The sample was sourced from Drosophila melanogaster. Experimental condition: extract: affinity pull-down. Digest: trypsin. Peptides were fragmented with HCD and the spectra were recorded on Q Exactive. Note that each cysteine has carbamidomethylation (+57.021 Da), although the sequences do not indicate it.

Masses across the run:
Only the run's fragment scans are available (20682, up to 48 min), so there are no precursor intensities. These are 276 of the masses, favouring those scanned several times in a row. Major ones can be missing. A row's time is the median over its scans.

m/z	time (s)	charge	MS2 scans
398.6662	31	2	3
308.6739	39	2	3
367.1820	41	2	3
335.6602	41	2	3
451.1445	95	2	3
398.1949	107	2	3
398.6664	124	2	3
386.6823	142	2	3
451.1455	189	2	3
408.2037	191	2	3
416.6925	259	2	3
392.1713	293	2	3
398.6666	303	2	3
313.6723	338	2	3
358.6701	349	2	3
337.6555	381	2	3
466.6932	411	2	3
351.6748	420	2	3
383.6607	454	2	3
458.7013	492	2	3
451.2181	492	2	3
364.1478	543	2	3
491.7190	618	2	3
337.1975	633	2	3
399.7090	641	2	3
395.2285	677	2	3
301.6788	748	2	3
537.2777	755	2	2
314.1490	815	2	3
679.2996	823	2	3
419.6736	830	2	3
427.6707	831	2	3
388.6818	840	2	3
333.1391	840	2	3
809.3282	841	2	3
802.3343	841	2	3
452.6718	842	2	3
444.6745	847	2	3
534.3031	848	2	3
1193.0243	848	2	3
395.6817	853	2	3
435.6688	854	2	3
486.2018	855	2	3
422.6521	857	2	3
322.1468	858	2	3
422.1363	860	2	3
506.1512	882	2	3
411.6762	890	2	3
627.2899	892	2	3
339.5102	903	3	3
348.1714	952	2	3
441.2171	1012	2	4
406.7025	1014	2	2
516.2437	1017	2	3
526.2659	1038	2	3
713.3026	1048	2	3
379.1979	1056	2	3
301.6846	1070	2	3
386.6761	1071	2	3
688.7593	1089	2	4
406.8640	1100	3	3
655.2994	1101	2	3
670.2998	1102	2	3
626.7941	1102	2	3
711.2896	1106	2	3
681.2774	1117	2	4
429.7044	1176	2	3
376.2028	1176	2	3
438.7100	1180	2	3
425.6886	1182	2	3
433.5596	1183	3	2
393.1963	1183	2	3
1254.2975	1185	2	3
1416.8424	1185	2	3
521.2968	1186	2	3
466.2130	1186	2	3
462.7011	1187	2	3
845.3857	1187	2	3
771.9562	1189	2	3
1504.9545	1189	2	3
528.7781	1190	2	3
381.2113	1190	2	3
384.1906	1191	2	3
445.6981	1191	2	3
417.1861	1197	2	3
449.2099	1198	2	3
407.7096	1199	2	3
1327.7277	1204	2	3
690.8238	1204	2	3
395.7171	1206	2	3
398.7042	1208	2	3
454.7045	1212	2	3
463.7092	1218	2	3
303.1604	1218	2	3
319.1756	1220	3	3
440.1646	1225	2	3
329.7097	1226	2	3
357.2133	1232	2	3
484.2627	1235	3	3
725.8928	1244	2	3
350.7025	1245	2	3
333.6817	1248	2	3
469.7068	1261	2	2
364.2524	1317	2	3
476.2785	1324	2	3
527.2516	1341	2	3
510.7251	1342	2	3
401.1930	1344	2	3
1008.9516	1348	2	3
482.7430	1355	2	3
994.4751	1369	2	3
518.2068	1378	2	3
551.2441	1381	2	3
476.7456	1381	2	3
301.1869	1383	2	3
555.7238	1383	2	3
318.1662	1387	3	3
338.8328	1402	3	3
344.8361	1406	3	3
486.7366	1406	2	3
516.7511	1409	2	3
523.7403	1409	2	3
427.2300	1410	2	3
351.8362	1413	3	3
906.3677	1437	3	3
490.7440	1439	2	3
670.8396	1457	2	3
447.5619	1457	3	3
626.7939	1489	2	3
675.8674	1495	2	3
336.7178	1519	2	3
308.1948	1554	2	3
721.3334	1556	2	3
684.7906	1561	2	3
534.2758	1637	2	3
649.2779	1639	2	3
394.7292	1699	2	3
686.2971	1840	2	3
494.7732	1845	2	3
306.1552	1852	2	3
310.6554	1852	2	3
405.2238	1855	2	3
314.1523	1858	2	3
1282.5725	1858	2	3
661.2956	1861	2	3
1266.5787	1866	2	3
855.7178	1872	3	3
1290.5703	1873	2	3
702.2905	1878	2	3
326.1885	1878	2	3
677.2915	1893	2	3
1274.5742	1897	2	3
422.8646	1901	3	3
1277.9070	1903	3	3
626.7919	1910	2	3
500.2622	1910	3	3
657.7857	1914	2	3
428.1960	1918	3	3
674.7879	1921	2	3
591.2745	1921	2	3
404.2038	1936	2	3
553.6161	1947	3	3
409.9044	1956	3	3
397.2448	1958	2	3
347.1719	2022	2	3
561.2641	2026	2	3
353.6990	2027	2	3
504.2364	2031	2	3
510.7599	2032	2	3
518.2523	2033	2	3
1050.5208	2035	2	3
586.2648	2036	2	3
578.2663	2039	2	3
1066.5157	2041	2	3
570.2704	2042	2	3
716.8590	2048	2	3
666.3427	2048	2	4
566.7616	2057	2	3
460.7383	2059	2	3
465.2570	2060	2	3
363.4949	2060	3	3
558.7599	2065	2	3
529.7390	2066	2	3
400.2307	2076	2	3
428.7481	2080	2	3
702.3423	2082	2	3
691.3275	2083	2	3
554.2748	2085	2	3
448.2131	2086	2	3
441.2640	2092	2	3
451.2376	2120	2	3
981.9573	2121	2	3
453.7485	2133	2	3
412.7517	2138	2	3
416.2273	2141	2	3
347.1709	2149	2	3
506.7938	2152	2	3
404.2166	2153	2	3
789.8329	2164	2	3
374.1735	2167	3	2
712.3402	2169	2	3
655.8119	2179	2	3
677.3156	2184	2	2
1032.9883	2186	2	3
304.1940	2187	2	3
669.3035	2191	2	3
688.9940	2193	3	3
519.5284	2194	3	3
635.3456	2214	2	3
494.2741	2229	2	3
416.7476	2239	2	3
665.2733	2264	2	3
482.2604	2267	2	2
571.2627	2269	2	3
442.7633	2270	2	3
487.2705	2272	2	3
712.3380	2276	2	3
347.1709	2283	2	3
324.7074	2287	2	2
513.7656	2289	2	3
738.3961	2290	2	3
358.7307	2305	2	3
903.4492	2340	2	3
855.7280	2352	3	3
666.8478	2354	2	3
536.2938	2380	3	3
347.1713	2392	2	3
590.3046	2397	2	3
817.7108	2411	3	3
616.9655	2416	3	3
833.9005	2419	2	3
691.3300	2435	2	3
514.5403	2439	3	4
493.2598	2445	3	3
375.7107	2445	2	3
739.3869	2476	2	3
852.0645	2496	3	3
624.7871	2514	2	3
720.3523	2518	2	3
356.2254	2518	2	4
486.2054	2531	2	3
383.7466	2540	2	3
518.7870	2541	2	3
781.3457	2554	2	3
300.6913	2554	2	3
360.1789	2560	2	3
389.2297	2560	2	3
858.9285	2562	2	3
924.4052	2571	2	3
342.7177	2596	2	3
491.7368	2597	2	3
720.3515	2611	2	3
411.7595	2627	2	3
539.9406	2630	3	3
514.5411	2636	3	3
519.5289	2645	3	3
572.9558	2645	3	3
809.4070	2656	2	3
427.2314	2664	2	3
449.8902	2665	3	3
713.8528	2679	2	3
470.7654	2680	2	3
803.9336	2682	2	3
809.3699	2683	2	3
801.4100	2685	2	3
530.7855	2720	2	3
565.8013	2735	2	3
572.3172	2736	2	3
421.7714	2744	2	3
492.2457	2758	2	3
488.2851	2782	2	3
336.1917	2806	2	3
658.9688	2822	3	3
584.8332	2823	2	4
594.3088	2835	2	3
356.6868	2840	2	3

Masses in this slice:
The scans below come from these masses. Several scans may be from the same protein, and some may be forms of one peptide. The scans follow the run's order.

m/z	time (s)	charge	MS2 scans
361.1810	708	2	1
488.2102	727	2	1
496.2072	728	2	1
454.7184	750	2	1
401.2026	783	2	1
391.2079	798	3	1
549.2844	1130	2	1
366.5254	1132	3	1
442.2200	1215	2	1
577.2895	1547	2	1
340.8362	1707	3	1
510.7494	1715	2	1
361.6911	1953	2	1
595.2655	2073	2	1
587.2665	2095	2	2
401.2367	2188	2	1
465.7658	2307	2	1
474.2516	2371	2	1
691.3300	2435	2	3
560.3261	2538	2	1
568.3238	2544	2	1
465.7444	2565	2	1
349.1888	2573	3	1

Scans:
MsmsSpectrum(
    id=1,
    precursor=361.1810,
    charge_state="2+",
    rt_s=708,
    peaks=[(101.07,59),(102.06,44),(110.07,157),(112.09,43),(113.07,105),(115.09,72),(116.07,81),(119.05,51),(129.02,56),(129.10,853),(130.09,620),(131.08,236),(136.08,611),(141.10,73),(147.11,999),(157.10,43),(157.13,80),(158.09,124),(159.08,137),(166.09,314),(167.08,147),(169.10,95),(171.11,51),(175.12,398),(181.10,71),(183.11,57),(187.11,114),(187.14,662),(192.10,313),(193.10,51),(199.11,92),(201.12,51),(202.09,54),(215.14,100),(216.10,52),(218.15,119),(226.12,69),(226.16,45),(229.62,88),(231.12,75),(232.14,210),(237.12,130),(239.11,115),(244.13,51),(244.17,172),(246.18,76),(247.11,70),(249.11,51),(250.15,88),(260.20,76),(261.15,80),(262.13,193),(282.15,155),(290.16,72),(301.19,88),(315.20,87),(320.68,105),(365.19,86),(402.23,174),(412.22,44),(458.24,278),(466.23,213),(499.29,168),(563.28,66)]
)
Marked peaks: [(147.11, "y1"), (129.10, "y1-H2O"), (130.09, "y1-NH3"), (131.08, "a2"), (466.23, "y4"), (402.23, "y4-CH4SO"), (499.29, "y5-CH4SO"), (282.15, "y5^2"), (159.08, "b2"), (218.15, "y2"), (301.19, "y3-CH4SO"), (250.15, "y5-CH4SO^2"), (365.19, "y3"), (563.28, "y5"), (201.12, "y2-NH3")]
Sequence: ASPTM(+15.99)AK (confident)

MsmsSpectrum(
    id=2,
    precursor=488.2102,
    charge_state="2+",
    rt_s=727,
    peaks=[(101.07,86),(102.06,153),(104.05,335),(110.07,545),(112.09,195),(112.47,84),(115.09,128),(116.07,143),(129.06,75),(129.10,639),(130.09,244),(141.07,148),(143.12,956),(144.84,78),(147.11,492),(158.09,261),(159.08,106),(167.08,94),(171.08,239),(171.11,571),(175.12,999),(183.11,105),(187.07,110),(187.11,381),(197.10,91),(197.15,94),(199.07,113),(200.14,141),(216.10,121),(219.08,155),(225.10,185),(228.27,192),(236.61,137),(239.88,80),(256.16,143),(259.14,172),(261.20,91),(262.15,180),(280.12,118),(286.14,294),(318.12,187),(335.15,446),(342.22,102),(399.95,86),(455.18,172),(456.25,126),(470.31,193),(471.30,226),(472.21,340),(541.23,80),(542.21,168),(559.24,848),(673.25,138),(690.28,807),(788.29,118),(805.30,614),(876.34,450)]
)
Marked peaks: [(175.12, "y1"), (143.12, "a2"), (559.24, "y4"), (690.28, "y5"), (805.30, "y6"), (171.11, "b2"), (110.07, "H immonium"), (876.34, "y7"), (335.15, "y2"), (472.21, "y3"), (104.05, "M immonium"), (286.14, "b3"), (158.09, "y1-NH3"), (112.09, "R-NH3 immonium"), (318.12, "y2-NH3"), (225.10, "internal SH"), (455.18, "y3-NH3"), (542.21, "y4-NH3"), (219.08, "internal MS"), (673.25, "y5-NH3"), (280.12, "y4^2"), (187.07, "internal AD"), (159.08, "internal AD-CO"), (197.10, "internal SH-CO"), (541.23, "y4-H2O")]
Sequence: VADMSHCR (confident)

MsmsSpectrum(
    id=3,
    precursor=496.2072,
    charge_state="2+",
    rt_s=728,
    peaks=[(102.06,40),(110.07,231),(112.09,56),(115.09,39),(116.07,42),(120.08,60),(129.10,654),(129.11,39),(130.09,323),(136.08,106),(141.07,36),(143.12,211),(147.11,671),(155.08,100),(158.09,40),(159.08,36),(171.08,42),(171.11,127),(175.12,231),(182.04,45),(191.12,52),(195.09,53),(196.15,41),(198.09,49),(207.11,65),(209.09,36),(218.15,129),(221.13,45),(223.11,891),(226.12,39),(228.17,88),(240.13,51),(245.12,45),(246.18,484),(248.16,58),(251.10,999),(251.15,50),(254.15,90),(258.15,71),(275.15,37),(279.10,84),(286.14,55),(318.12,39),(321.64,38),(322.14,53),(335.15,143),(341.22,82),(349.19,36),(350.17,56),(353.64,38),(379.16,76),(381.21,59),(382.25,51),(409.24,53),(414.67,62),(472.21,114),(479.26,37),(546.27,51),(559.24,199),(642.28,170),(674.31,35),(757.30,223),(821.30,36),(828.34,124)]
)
Compared with scan 2, the neutral mass is about 15.99 Da heavier. Recurring here: scan 2's b2, b3, y1, y2, y3 and y4. Shifted by that mass: scan 2's y6 to 821.30.
Marked peaks: [(175.12, "y1"), (110.07, "H immonium"), (757.30, "y6-CH4SO"), (143.12, "a2"), (559.24, "y4"), (642.28, "y5-CH4SO"), (335.15, "y2"), (171.11, "b2"), (828.34, "y7-CH4SO"), (472.21, "y3"), (258.15, "a3"), (112.09, "R-NH3 immonium"), (286.14, "b3"), (158.09, "y1-NH3"), (129.11, "R immonium"), (318.12, "y2-NH3"), (321.64, "y5-CH4SO^2"), (353.64, "y5^2"), (821.30, "y6")]
Sequence: VADM(+15.99)SHCR (confident)

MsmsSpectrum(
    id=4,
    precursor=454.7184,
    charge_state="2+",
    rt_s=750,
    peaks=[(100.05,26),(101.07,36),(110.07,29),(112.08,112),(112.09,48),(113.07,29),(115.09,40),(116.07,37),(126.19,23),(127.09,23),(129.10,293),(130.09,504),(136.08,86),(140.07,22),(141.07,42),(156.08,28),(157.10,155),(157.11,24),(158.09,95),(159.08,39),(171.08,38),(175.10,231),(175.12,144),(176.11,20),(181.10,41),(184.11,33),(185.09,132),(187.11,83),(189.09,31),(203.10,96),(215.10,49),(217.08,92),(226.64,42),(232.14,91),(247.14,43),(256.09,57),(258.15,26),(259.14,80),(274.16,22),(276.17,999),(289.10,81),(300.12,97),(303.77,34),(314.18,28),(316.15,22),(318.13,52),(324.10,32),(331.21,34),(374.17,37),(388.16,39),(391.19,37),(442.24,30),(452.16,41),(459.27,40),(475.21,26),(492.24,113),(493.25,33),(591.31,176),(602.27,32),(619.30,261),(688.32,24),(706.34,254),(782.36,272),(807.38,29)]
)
Marked peaks: [(276.17, "y2"), (706.34, "y6"), (175.10, "a2"), (591.31, "y5"), (175.12, "y1"), (185.09, "b2-H2O"), (492.24, "y4"), (300.12, "b3-H2O"), (203.10, "b2"), (158.09, "y1-NH3"), (217.08, "internal TD"), (187.11, "internal DV-CO"), (259.14, "y2-NH3"), (318.13, "b3"), (215.10, "internal DV"), (112.09, "R-NH3 immonium"), (374.17, "y3-NH3"), (391.19, "y3"), (189.09, "internal TD-CO"), (807.38, "y7"), (258.15, "y2-H2O"), (475.21, "y4-NH3"), (688.32, "y6-H2O"), (157.11, "y1-H2O"), (316.15, "internal TDV")]
Sequence: TTDVTDTR (confident)

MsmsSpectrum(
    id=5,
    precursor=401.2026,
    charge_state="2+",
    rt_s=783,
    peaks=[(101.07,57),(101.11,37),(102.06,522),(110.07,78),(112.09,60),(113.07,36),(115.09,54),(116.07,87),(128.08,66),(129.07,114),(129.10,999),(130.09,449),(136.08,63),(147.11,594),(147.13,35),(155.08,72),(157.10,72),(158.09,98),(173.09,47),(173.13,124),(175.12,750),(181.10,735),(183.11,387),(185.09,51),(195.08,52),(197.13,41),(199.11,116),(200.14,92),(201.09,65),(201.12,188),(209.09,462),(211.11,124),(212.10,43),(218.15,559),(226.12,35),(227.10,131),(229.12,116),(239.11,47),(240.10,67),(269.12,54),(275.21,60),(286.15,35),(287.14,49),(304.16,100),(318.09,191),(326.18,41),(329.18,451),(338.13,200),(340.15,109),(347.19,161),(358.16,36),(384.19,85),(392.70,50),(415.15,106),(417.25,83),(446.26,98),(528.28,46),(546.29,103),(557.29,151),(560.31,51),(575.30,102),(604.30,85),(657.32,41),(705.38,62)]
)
Marked peaks: [(129.10, "y1-H2O"), (147.11, "y1"), (218.15, "y2"), (102.06, "a1"), (209.09, "b2-H2O"), (329.18, "y3-H2O"), (130.09, "y1-NH3"), (338.13, "b3-H2O"), (201.12, "y2-NH3"), (347.19, "y3"), (557.29, "y5-H2O"), (227.10, "b2"), (199.11, "a2"), (229.12, "internal EV"), (340.15, "internal EVE-H2O"), (575.30, "y5"), (446.26, "y4"), (200.14, "y2-H2O"), (201.09, "internal EA"), (173.09, "internal EA-CO"), (101.11, "K immonium"), (358.16, "internal EVE")]
Sequence: EPEVEAK (confident)

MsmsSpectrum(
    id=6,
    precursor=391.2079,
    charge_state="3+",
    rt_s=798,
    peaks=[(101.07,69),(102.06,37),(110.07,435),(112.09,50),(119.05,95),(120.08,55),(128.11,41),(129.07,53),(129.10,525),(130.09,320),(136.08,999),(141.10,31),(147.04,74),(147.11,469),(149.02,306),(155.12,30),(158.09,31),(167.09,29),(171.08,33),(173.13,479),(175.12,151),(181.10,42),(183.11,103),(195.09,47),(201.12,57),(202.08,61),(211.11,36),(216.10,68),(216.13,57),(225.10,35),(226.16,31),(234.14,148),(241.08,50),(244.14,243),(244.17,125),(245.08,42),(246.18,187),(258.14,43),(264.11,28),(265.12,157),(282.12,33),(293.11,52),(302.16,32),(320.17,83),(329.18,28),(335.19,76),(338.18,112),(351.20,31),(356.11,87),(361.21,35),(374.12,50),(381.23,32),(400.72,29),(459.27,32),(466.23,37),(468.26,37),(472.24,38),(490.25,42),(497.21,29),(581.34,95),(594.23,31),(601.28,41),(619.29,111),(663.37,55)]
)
Marked peaks: [(129.10, "y1-H2O"), (147.11, "y1"), (110.07, "H immonium"), (130.09, "y1-NH3"), (234.14, "y2"), (335.19, "y3"), (216.13, "y2-H2O"), (663.37, "y6"), (211.11, "b2-NH3"), (282.12, "internal SGH"), (400.72, "y7^2"), (264.11, "internal SGH-H2O"), (329.18, "internal TNL")]
Sequence: LNSGHTNLTSK (confident)

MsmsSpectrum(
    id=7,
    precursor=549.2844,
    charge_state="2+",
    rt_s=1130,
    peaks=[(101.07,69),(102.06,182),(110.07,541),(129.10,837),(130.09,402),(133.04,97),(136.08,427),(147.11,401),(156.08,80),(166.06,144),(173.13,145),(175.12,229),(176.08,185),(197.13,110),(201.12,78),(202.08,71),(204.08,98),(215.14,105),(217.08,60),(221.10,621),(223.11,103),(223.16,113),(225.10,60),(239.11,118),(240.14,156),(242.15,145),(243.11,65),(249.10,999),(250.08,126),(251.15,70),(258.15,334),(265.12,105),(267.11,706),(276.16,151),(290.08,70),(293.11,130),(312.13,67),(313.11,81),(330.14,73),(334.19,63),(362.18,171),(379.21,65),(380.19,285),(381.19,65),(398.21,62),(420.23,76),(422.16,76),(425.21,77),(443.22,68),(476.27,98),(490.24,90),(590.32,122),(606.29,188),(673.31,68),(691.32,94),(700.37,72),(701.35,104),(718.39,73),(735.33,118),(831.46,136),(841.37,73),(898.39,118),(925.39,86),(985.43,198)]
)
Marked peaks: [(249.10, "b2-H2O"), (129.10, "y1-H2O"), (267.11, "b2"), (110.07, "H immonium"), (130.09, "y1-NH3"), (147.11, "y1"), (258.15, "y2-H2O"), (380.19, "b3"), (102.06, "a1"), (362.18, "b3-H2O"), (276.16, "y2"), (242.15, "internal IQ"), (831.46, "y7"), (590.32, "y5"), (239.11, "a2"), (223.16, "internal HI-CO"), (701.35, "y6-NH3"), (476.27, "y4"), (691.32, "b6-H2O"), (490.24, "b4-H2O"), (330.14, "internal QNS"), (700.37, "y6-H2O"), (202.08, "internal NS"), (251.15, "internal HI"), (101.07, "Q immonium"), (443.22, "internal IQNS"), (243.11, "internal QN"), (379.21, "internal HIQ")]
Sequence: EHIQNSLEK (confident)
Probably mixed in: ISYETNSER/2 at m/z 549.76, with y1 175.12, b2 201.12, y5 606.29, y6 735.33, y7 898.39, y8 985.43

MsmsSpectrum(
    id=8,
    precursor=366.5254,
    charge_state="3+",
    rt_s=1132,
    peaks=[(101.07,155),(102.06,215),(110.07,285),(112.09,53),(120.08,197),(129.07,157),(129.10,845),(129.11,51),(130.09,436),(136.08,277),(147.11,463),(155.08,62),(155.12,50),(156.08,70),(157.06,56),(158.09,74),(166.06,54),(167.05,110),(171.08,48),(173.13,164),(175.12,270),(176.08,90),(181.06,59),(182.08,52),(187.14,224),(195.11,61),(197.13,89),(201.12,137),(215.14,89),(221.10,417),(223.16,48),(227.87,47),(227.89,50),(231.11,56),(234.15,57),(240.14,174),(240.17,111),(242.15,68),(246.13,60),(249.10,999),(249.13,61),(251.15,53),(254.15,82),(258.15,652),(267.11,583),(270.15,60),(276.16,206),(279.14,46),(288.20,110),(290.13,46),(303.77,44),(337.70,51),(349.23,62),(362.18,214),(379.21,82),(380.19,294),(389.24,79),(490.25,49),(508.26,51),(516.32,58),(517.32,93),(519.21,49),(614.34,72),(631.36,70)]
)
Same neutral mass as scan 7, in a different charge state and at about the same time. Recurring here: that scan's b2, b3, y1 and y2.
Marked peaks: [(249.10, "b2-H2O"), (129.10, "y1-H2O"), (258.15, "y2-H2O"), (267.11, "b2"), (147.11, "y1"), (130.09, "y1-NH3"), (380.19, "b3"), (110.07, "H immonium"), (102.06, "a1"), (362.18, "b3-H2O"), (276.16, "y2"), (173.13, "internal SL-CO"), (101.07, "Q immonium"), (201.12, "internal SL"), (379.21, "internal HIQ"), (389.24, "y3"), (242.15, "internal IQ"), (251.15, "internal HI"), (508.26, "b4"), (223.16, "internal HI-CO")]
Sequence: EHIQNSLEK (confident)

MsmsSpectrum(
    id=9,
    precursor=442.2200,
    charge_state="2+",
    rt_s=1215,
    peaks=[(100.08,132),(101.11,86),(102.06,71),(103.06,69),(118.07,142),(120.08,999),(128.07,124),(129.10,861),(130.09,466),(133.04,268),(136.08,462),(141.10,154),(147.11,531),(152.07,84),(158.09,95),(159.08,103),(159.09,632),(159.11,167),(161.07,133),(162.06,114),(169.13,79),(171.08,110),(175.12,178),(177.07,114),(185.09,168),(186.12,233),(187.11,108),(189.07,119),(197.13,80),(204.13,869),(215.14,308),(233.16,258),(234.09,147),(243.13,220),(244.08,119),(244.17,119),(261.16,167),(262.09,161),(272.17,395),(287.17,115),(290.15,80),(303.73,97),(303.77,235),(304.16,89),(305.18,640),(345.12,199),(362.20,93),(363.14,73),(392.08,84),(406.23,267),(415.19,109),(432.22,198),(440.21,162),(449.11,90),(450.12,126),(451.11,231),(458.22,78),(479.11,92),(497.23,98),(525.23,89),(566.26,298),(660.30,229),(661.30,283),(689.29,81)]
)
Marked peaks: no assignments
Sequence: no confident match

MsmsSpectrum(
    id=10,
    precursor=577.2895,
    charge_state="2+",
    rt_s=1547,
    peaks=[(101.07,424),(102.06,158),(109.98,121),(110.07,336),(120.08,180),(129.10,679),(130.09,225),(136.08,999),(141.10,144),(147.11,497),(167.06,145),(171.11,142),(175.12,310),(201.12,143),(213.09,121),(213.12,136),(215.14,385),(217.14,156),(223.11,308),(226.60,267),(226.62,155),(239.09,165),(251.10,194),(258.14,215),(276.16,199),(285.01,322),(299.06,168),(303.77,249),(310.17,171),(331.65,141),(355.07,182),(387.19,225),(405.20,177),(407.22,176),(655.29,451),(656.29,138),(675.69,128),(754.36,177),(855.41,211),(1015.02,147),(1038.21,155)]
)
Marked peaks: [(136.08, "Y immonium"), (129.10, "y1-H2O"), (147.11, "y1"), (655.29, "y5"), (101.07, "Q immonium"), (387.19, "y3-H2O"), (130.09, "y1-NH3"), (258.14, "y2-H2O"), (855.41, "y7"), (276.16, "y2"), (405.20, "y3"), (754.36, "y6"), (102.06, "E immonium"), (171.11, "b2")]
Sequence: LGQTVSYEEK (confident)

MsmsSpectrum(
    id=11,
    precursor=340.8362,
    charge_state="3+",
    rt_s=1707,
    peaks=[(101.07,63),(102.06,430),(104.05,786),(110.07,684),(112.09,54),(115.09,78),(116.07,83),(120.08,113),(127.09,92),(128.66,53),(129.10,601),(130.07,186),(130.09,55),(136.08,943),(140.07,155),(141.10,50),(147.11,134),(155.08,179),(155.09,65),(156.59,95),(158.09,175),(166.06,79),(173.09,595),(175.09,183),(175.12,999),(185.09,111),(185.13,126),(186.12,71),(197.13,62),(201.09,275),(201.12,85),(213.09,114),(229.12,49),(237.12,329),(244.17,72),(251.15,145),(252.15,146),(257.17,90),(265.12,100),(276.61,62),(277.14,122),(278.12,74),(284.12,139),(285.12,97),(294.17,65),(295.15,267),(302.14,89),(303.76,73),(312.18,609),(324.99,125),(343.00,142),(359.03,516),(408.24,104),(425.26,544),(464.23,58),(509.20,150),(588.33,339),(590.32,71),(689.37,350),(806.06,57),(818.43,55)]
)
Marked peaks: [(175.12, "y1"), (136.08, "Y immonium"), (104.05, "M immonium"), (110.07, "H immonium"), (312.18, "y2"), (173.09, "internal AE-CO"), (425.26, "y3"), (102.06, "E immonium"), (689.37, "y5"), (588.33, "y4"), (237.12, "internal TY-CO"), (201.09, "internal AE"), (295.15, "y2-NH3"), (175.09, "a2"), (158.09, "y1-NH3"), (251.15, "internal LH"), (284.12, "internal AET-H2O"), (408.24, "y3-NH3"), (265.12, "internal TY"), (156.59, "y2^2"), (302.14, "internal AET"), (294.17, "y2-H2O"), (818.43, "y6"), (112.09, "R-NH3 immonium")]
Sequence: MAETYLHR (confident)

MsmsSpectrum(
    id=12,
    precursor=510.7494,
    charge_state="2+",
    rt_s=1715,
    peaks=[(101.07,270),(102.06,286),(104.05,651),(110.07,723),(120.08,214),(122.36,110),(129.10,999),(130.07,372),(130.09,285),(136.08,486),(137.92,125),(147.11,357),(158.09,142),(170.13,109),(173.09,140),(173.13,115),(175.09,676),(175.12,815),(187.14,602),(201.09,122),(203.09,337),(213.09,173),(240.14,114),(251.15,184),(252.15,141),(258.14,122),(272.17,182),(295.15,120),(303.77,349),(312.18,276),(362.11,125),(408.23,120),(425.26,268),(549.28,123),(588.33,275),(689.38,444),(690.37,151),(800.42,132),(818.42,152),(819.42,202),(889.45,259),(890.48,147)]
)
The same neutral mass as scan 11, in a different charge state and at about the same time. The peaks in common include that scan's y1, y2, y3, y4, y5 and y6.
Marked peaks: [(175.12, "y1"), (110.07, "H immonium"), (175.09, "a2"), (104.05, "M immonium"), (136.08, "Y immonium"), (689.38, "y5"), (203.09, "b2"), (102.06, "E immonium"), (312.18, "y2"), (588.33, "y4"), (425.26, "y3"), (889.45, "y7"), (251.15, "internal LH"), (818.42, "y6"), (158.09, "y1-NH3"), (173.09, "internal AE-CO"), (800.42, "y6-H2O"), (201.09, "internal AE"), (295.15, "y2-NH3"), (408.23, "y3-NH3")]
Sequence: MAETYLHR (confident)

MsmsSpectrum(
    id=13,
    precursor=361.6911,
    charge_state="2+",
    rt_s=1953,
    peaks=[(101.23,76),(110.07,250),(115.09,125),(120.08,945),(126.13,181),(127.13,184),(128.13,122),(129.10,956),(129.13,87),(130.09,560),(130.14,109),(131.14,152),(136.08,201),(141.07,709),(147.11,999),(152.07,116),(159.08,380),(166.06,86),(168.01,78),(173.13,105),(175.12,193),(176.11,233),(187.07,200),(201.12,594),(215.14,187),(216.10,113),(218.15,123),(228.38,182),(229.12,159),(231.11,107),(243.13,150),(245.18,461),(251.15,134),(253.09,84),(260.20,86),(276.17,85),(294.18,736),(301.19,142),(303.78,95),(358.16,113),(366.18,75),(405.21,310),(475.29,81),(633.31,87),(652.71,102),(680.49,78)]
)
Marked peaks: no assignments
Sequence: unassigned

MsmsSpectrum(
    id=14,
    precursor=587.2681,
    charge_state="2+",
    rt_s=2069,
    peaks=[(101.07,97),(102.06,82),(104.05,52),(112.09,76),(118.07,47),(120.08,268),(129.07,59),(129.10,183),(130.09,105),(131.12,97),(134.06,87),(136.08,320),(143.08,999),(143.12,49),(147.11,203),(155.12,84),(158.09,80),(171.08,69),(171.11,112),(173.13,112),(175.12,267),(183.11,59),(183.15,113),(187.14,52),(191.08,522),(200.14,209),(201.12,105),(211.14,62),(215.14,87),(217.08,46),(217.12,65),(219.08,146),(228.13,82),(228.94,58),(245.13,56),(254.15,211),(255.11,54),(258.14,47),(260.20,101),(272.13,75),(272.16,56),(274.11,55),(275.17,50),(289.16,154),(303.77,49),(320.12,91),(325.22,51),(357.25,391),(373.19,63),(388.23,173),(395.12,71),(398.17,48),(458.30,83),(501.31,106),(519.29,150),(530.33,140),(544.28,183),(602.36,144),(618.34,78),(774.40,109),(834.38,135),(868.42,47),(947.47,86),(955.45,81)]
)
Marked peaks: [(191.08, "a2"), (357.25, "y3"), (136.08, "Y immonium"), (147.11, "y1"), (129.10, "y1-H2O"), (219.08, "b2"), (130.09, "y1-NH3"), (260.20, "y2"), (458.30, "y4"), (955.45, "y8"), (618.34, "y5"), (104.05, "M immonium"), (868.42, "y7")]
Sequence: SMSSYCTPLK (confident)

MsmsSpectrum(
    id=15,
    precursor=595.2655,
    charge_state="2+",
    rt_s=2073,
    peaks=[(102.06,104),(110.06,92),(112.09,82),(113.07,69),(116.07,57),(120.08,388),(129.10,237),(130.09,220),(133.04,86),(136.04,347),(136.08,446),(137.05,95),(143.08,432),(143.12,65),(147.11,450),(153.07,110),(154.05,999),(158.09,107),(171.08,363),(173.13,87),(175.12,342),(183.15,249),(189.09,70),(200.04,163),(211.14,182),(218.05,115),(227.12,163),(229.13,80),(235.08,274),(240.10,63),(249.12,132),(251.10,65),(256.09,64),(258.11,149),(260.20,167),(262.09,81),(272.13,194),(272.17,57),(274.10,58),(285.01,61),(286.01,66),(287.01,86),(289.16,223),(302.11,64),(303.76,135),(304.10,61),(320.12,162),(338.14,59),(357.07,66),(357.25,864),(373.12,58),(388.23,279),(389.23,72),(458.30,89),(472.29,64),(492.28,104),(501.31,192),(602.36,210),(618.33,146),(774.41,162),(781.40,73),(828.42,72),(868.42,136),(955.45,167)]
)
Compared with scan 14, the neutral mass is about 15.99 Da heavier. Shared peaks include scan 14's y1, y2, y3, y4, y5, y7 and y8. Moved by the same mass: that scan's b2 to 235.08.
Marked peaks: [(357.25, "y3"), (147.11, "y1"), (136.08, "Y immonium"), (171.08, "b2-CH4SO"), (235.08, "b2"), (129.10, "y1-H2O"), (130.09, "y1-NH3"), (955.45, "y8"), (260.20, "y2"), (320.12, "internal SSY-H2O"), (258.11, "b3-CH4SO"), (618.33, "y5"), (868.42, "y7"), (458.30, "y4"), (133.04, "C(cam) immonium"), (781.40, "y6"), (304.10, "b3-H2O"), (338.14, "internal SSY")]
Sequence: SM(+15.99)SSYCTPLK (confident)

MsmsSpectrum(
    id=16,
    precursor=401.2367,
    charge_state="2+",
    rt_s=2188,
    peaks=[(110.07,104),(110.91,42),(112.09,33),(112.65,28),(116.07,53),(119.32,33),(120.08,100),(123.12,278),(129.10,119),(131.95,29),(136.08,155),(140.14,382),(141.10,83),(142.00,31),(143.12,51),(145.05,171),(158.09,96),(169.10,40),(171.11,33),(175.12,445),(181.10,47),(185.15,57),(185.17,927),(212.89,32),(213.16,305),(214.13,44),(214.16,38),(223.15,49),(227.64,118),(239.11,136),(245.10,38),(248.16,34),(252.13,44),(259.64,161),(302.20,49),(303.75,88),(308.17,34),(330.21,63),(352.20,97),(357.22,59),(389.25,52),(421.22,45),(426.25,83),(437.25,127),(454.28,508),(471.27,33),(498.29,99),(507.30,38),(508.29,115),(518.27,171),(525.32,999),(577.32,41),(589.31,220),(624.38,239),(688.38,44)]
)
Marked peaks: [(525.32, "y5-CH4SO"), (185.17, "a2"), (454.28, "y4-CH4SO"), (175.12, "y1"), (213.16, "b2"), (624.38, "y6-CH4SO"), (589.31, "y5"), (518.27, "y4"), (259.64, "y4^2"), (227.64, "y4-CH4SO^2"), (158.09, "y1-NH3"), (357.22, "y3-CH4SO"), (421.22, "y3"), (688.38, "y6"), (112.09, "R-NH3 immonium")]
Sequence: LVAPM(+15.99)VR (confident)

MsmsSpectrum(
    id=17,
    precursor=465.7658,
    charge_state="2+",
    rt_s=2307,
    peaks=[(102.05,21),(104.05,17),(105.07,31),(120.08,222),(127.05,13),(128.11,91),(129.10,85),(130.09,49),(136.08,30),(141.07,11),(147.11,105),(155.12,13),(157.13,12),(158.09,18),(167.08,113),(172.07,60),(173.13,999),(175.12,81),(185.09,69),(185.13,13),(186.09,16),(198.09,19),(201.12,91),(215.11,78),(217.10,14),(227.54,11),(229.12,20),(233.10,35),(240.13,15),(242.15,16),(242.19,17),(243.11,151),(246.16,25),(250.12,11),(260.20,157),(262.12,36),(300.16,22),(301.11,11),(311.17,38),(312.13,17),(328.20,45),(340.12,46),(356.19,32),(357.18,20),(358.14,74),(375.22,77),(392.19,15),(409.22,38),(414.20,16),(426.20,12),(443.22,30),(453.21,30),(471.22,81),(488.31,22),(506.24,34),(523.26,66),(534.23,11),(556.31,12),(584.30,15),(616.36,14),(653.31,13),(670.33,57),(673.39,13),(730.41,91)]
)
Marked peaks: [(173.13, "a2"), (260.20, "y2"), (243.11, "internal GGGA"), (147.11, "y1"), (730.41, "y8"), (201.12, "b2"), (129.10, "y1-H2O"), (375.22, "y3"), (172.07, "internal GGG"), (130.09, "y1-NH3"), (443.22, "b6"), (300.16, "internal AID"), (488.31, "y4"), (357.18, "internal GAID"), (229.12, "internal ID"), (242.19, "y2-H2O"), (186.09, "internal GGA"), (242.15, "internal GAI"), (240.13, "b3-H2O"), (616.36, "y6"), (185.13, "internal AI"), (673.39, "y7"), (157.13, "internal AI-CO"), (556.31, "b7")]
Sequence: SIGGGAIDIK (confident)

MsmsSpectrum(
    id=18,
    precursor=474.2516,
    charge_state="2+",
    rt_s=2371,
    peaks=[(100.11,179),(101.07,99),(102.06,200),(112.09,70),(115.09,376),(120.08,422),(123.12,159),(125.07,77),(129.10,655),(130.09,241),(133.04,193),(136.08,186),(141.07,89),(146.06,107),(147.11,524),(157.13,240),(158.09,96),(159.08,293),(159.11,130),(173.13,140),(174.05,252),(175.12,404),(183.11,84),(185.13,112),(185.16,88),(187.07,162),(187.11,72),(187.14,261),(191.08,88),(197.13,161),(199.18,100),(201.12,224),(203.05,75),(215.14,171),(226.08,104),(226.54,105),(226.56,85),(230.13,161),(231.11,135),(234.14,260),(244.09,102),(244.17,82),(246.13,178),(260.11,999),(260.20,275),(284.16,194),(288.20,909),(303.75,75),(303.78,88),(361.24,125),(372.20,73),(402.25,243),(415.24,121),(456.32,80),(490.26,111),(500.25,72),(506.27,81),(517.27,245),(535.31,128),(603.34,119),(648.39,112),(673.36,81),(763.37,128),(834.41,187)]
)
Marked peaks: [(288.20, "y2"), (175.12, "y1"), (157.13, "a2"), (133.04, "C(cam) immonium"), (834.41, "y7"), (763.37, "y6"), (603.34, "y5"), (185.13, "b2"), (490.26, "y4"), (158.09, "y1-NH3"), (112.09, "R-NH3 immonium")]
Sequence: IACLSDIR (confident)

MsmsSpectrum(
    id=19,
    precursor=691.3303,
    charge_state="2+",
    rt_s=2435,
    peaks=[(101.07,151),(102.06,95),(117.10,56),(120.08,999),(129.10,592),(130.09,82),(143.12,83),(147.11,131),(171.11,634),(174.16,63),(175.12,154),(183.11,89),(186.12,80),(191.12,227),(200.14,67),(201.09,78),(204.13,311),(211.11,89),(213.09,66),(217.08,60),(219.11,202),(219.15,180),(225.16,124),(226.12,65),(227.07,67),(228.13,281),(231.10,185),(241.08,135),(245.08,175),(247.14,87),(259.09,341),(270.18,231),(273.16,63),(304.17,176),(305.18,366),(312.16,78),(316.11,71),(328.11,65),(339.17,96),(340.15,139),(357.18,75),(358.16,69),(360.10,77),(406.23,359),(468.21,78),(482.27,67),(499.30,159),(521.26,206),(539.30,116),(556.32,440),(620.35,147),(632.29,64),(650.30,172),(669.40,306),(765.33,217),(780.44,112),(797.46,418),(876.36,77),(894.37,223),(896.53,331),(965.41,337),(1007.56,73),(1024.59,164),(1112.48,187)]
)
Marked peaks: [(120.08, "F immonium"), (171.11, "b2"), (129.10, "y1-H2O"), (305.18, "y3"), (406.23, "y4"), (965.41, "y9"), (204.13, "y2"), (270.18, "b3"), (894.37, "y8"), (765.33, "y7"), (521.26, "y5"), (1112.48, "y10"), (304.17, "internal GVF"), (650.30, "y6"), (147.11, "y1"), (102.06, "E immonium"), (143.12, "a2"), (130.09, "y1-NH3"), (186.12, "y2-H2O"), (876.36, "y8-H2O"), (360.10, "internal DED"), (316.11, "internal AED"), (632.29, "y6-H2O")]
Sequence: IGVFAEDEDTTGK (confident)
Probably mixed in: EEVQVQLGPQVR/2 at m/z 691.38, with y1 175.12, b2 259.09, b3 358.16, y4 499.30, y5 556.32, y6 669.40, y7 797.46, y8 896.53, y9 1024.59

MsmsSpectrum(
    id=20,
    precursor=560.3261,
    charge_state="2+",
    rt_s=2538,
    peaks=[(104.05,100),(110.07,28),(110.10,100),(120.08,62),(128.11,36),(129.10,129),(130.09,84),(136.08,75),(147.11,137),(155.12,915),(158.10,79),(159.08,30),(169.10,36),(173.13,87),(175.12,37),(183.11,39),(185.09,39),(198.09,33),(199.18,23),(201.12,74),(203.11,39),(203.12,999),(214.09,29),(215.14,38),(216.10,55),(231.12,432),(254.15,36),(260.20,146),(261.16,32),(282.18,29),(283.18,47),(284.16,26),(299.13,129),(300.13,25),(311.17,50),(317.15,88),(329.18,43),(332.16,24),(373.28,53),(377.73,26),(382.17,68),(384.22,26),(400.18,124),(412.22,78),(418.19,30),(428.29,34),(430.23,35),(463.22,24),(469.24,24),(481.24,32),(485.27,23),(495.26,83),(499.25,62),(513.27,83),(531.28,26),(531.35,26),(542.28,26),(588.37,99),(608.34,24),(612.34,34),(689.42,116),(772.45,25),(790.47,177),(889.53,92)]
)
Marked peaks: [(203.12, "a2"), (231.12, "b2"), (790.47, "y8"), (260.20, "y2"), (147.11, "y1"), (129.10, "y1-H2O"), (689.42, "y7"), (104.05, "M immonium"), (588.37, "y6"), (889.53, "y9"), (317.15, "internal TTGG"), (173.13, "internal VT-CO"), (130.09, "y1-NH3"), (201.12, "internal VT"), (216.10, "internal TGG"), (373.28, "y3"), (329.18, "internal GGTI"), (183.11, "internal VT-H2O"), (215.14, "internal TI"), (198.09, "internal TGG-H2O"), (159.08, "internal TG"), (531.35, "y5"), (772.45, "y8-H2O")]
Sequence: VMVTTGGTILK (confident)

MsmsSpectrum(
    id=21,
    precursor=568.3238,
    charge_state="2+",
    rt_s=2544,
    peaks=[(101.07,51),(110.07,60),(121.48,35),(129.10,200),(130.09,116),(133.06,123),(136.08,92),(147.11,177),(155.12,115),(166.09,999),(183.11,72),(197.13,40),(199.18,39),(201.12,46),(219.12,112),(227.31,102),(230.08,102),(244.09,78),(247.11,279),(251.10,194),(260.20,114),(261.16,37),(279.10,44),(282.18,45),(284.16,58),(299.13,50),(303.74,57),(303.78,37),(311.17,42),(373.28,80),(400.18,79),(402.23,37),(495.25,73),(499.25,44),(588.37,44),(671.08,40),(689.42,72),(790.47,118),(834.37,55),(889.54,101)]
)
Against scan 20, this peptide measures about 16.00 Da heavier. The peaks in common include that scan's y1, y2, y3, y6, y7, y8 and y9. Shifted by that mass: scan 20's b2 to 247.11.
Marked peaks: [(247.11, "b2"), (129.10, "y1-H2O"), (147.11, "y1"), (790.47, "y8"), (130.09, "y1-NH3"), (260.20, "y2"), (219.12, "a2"), (889.54, "y9"), (373.28, "y3"), (183.11, "b2-CH4SO"), (689.42, "y7"), (282.18, "b3-CH4SO"), (588.37, "y6")]
Sequence: VM(+15.99)VTTGGTILK (confident)

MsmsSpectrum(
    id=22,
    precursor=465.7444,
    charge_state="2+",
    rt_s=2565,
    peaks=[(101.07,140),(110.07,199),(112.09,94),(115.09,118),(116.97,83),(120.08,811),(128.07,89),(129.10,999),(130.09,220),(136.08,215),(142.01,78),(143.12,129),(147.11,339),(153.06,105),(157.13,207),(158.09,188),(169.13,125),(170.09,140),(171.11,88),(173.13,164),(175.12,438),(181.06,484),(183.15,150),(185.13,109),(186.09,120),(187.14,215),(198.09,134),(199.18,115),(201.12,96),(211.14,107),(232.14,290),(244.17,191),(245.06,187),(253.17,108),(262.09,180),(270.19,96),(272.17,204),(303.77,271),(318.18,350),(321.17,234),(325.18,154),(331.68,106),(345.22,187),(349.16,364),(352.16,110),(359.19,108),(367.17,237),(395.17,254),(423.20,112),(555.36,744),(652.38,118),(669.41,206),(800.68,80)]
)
Marked peaks: [(555.36, "y5"), (175.12, "y1"), (232.14, "y2"), (669.41, "y6"), (158.09, "y1-NH3"), (345.22, "y3"), (245.06, "b2-NH3"), (262.09, "b2"), (325.18, "internal NPL"), (198.09, "b2-CH4SO"), (652.38, "y6-NH3"), (112.09, "R-NH3 immonium")]
Sequence: NM(+15.99)NPLLGR (confident)

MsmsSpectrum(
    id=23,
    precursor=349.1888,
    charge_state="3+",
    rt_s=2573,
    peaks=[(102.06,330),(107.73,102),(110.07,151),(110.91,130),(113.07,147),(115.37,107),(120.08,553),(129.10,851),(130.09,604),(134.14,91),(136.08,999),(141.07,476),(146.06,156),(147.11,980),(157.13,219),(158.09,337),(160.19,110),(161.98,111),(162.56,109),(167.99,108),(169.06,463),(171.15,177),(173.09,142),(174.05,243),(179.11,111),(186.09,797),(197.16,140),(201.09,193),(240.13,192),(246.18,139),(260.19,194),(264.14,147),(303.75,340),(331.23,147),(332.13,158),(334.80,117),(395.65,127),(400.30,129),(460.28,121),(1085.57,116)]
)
Marked peaks: [(147.11, "y1"), (129.10, "y1-H2O"), (186.09, "b2"), (130.09, "y1-NH3"), (169.06, "b2-NH3"), (158.09, "a2"), (102.06, "E immonium"), (260.19, "y2"), (331.23, "y3"), (460.28, "y4")]
Sequence: NAESAIEALK (confident)

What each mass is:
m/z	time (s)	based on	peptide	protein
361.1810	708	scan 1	ASPTM(+15.99)AK	ND-75
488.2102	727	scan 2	VADMSHCR	me31B
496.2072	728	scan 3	VADM(+15.99)SHCR	me31B
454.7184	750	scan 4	TTDVTDTR	me31B
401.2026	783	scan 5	EPEVEAK	eEF1delta
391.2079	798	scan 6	LNSGHTNLTSK	me31B
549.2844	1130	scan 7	EHIQNSLEK	eEF1delta
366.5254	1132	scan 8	EHIQNSLEK	eEF1delta
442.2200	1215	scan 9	unknown	-
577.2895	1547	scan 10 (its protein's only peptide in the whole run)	LGQTVSYEEK	SD06390p (Q960D7) (rests on one peptide)
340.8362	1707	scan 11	MAETYLHR	me31B
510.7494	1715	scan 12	MAETYLHR	me31B
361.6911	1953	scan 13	unknown	-
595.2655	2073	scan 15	SM(+15.99)SSYCTPLK	SERCA
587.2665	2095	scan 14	SMSSYCTPLK	SERCA
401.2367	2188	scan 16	LVAPM(+15.99)VR	ND-75
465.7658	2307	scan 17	SIGGGAIDIK	ND-75
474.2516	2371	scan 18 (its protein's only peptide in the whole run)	IACLSDIR	Lpin (rests on one peptide)
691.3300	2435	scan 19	IGVFAEDEDTTGK	SERCA
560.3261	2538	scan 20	VMVTTGGTILK	me31B
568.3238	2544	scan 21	VM(+15.99)VTTGGTILK	me31B
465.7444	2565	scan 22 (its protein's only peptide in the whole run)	NM(+15.99)NPLLGR	Sfxn1-3 (rests on one peptide)
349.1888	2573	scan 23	NAESAIEALK	SERCA

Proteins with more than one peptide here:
- Scans 1, 16 and 17: 3 peptides of NADH-ubiquinone oxidoreductase 75 kDa subunit, mitochondrial (ND-75, Q94511). These scans cover residues 316-322, 680-689 and 705-711 of its 731 residues.
- Scans 2, 3, 4, 6, 11, 12, 20 and 21: 5 peptides of ATP-dependent RNA helicase me31b (me31B, P23128). These scans cover residues 6-16, 49-56, 157-167, 195-202 and 375-382 of its 459 residues.
- Scans 5, 7 and 8: 2 peptides of Probable elongation factor 1-delta (eEF1delta, Q9VL18). These scans cover residues 48-56 and 115-121 of its 256 residues.
- Scans 14, 15, 19 and 23: 3 peptides of Calcium-transporting ATPase sarcoplasmic/endoplasmic reticulum type (SERCA, P22700). These scans cover residues 111-120, 493-502 and 639-651 of its 1020 residues.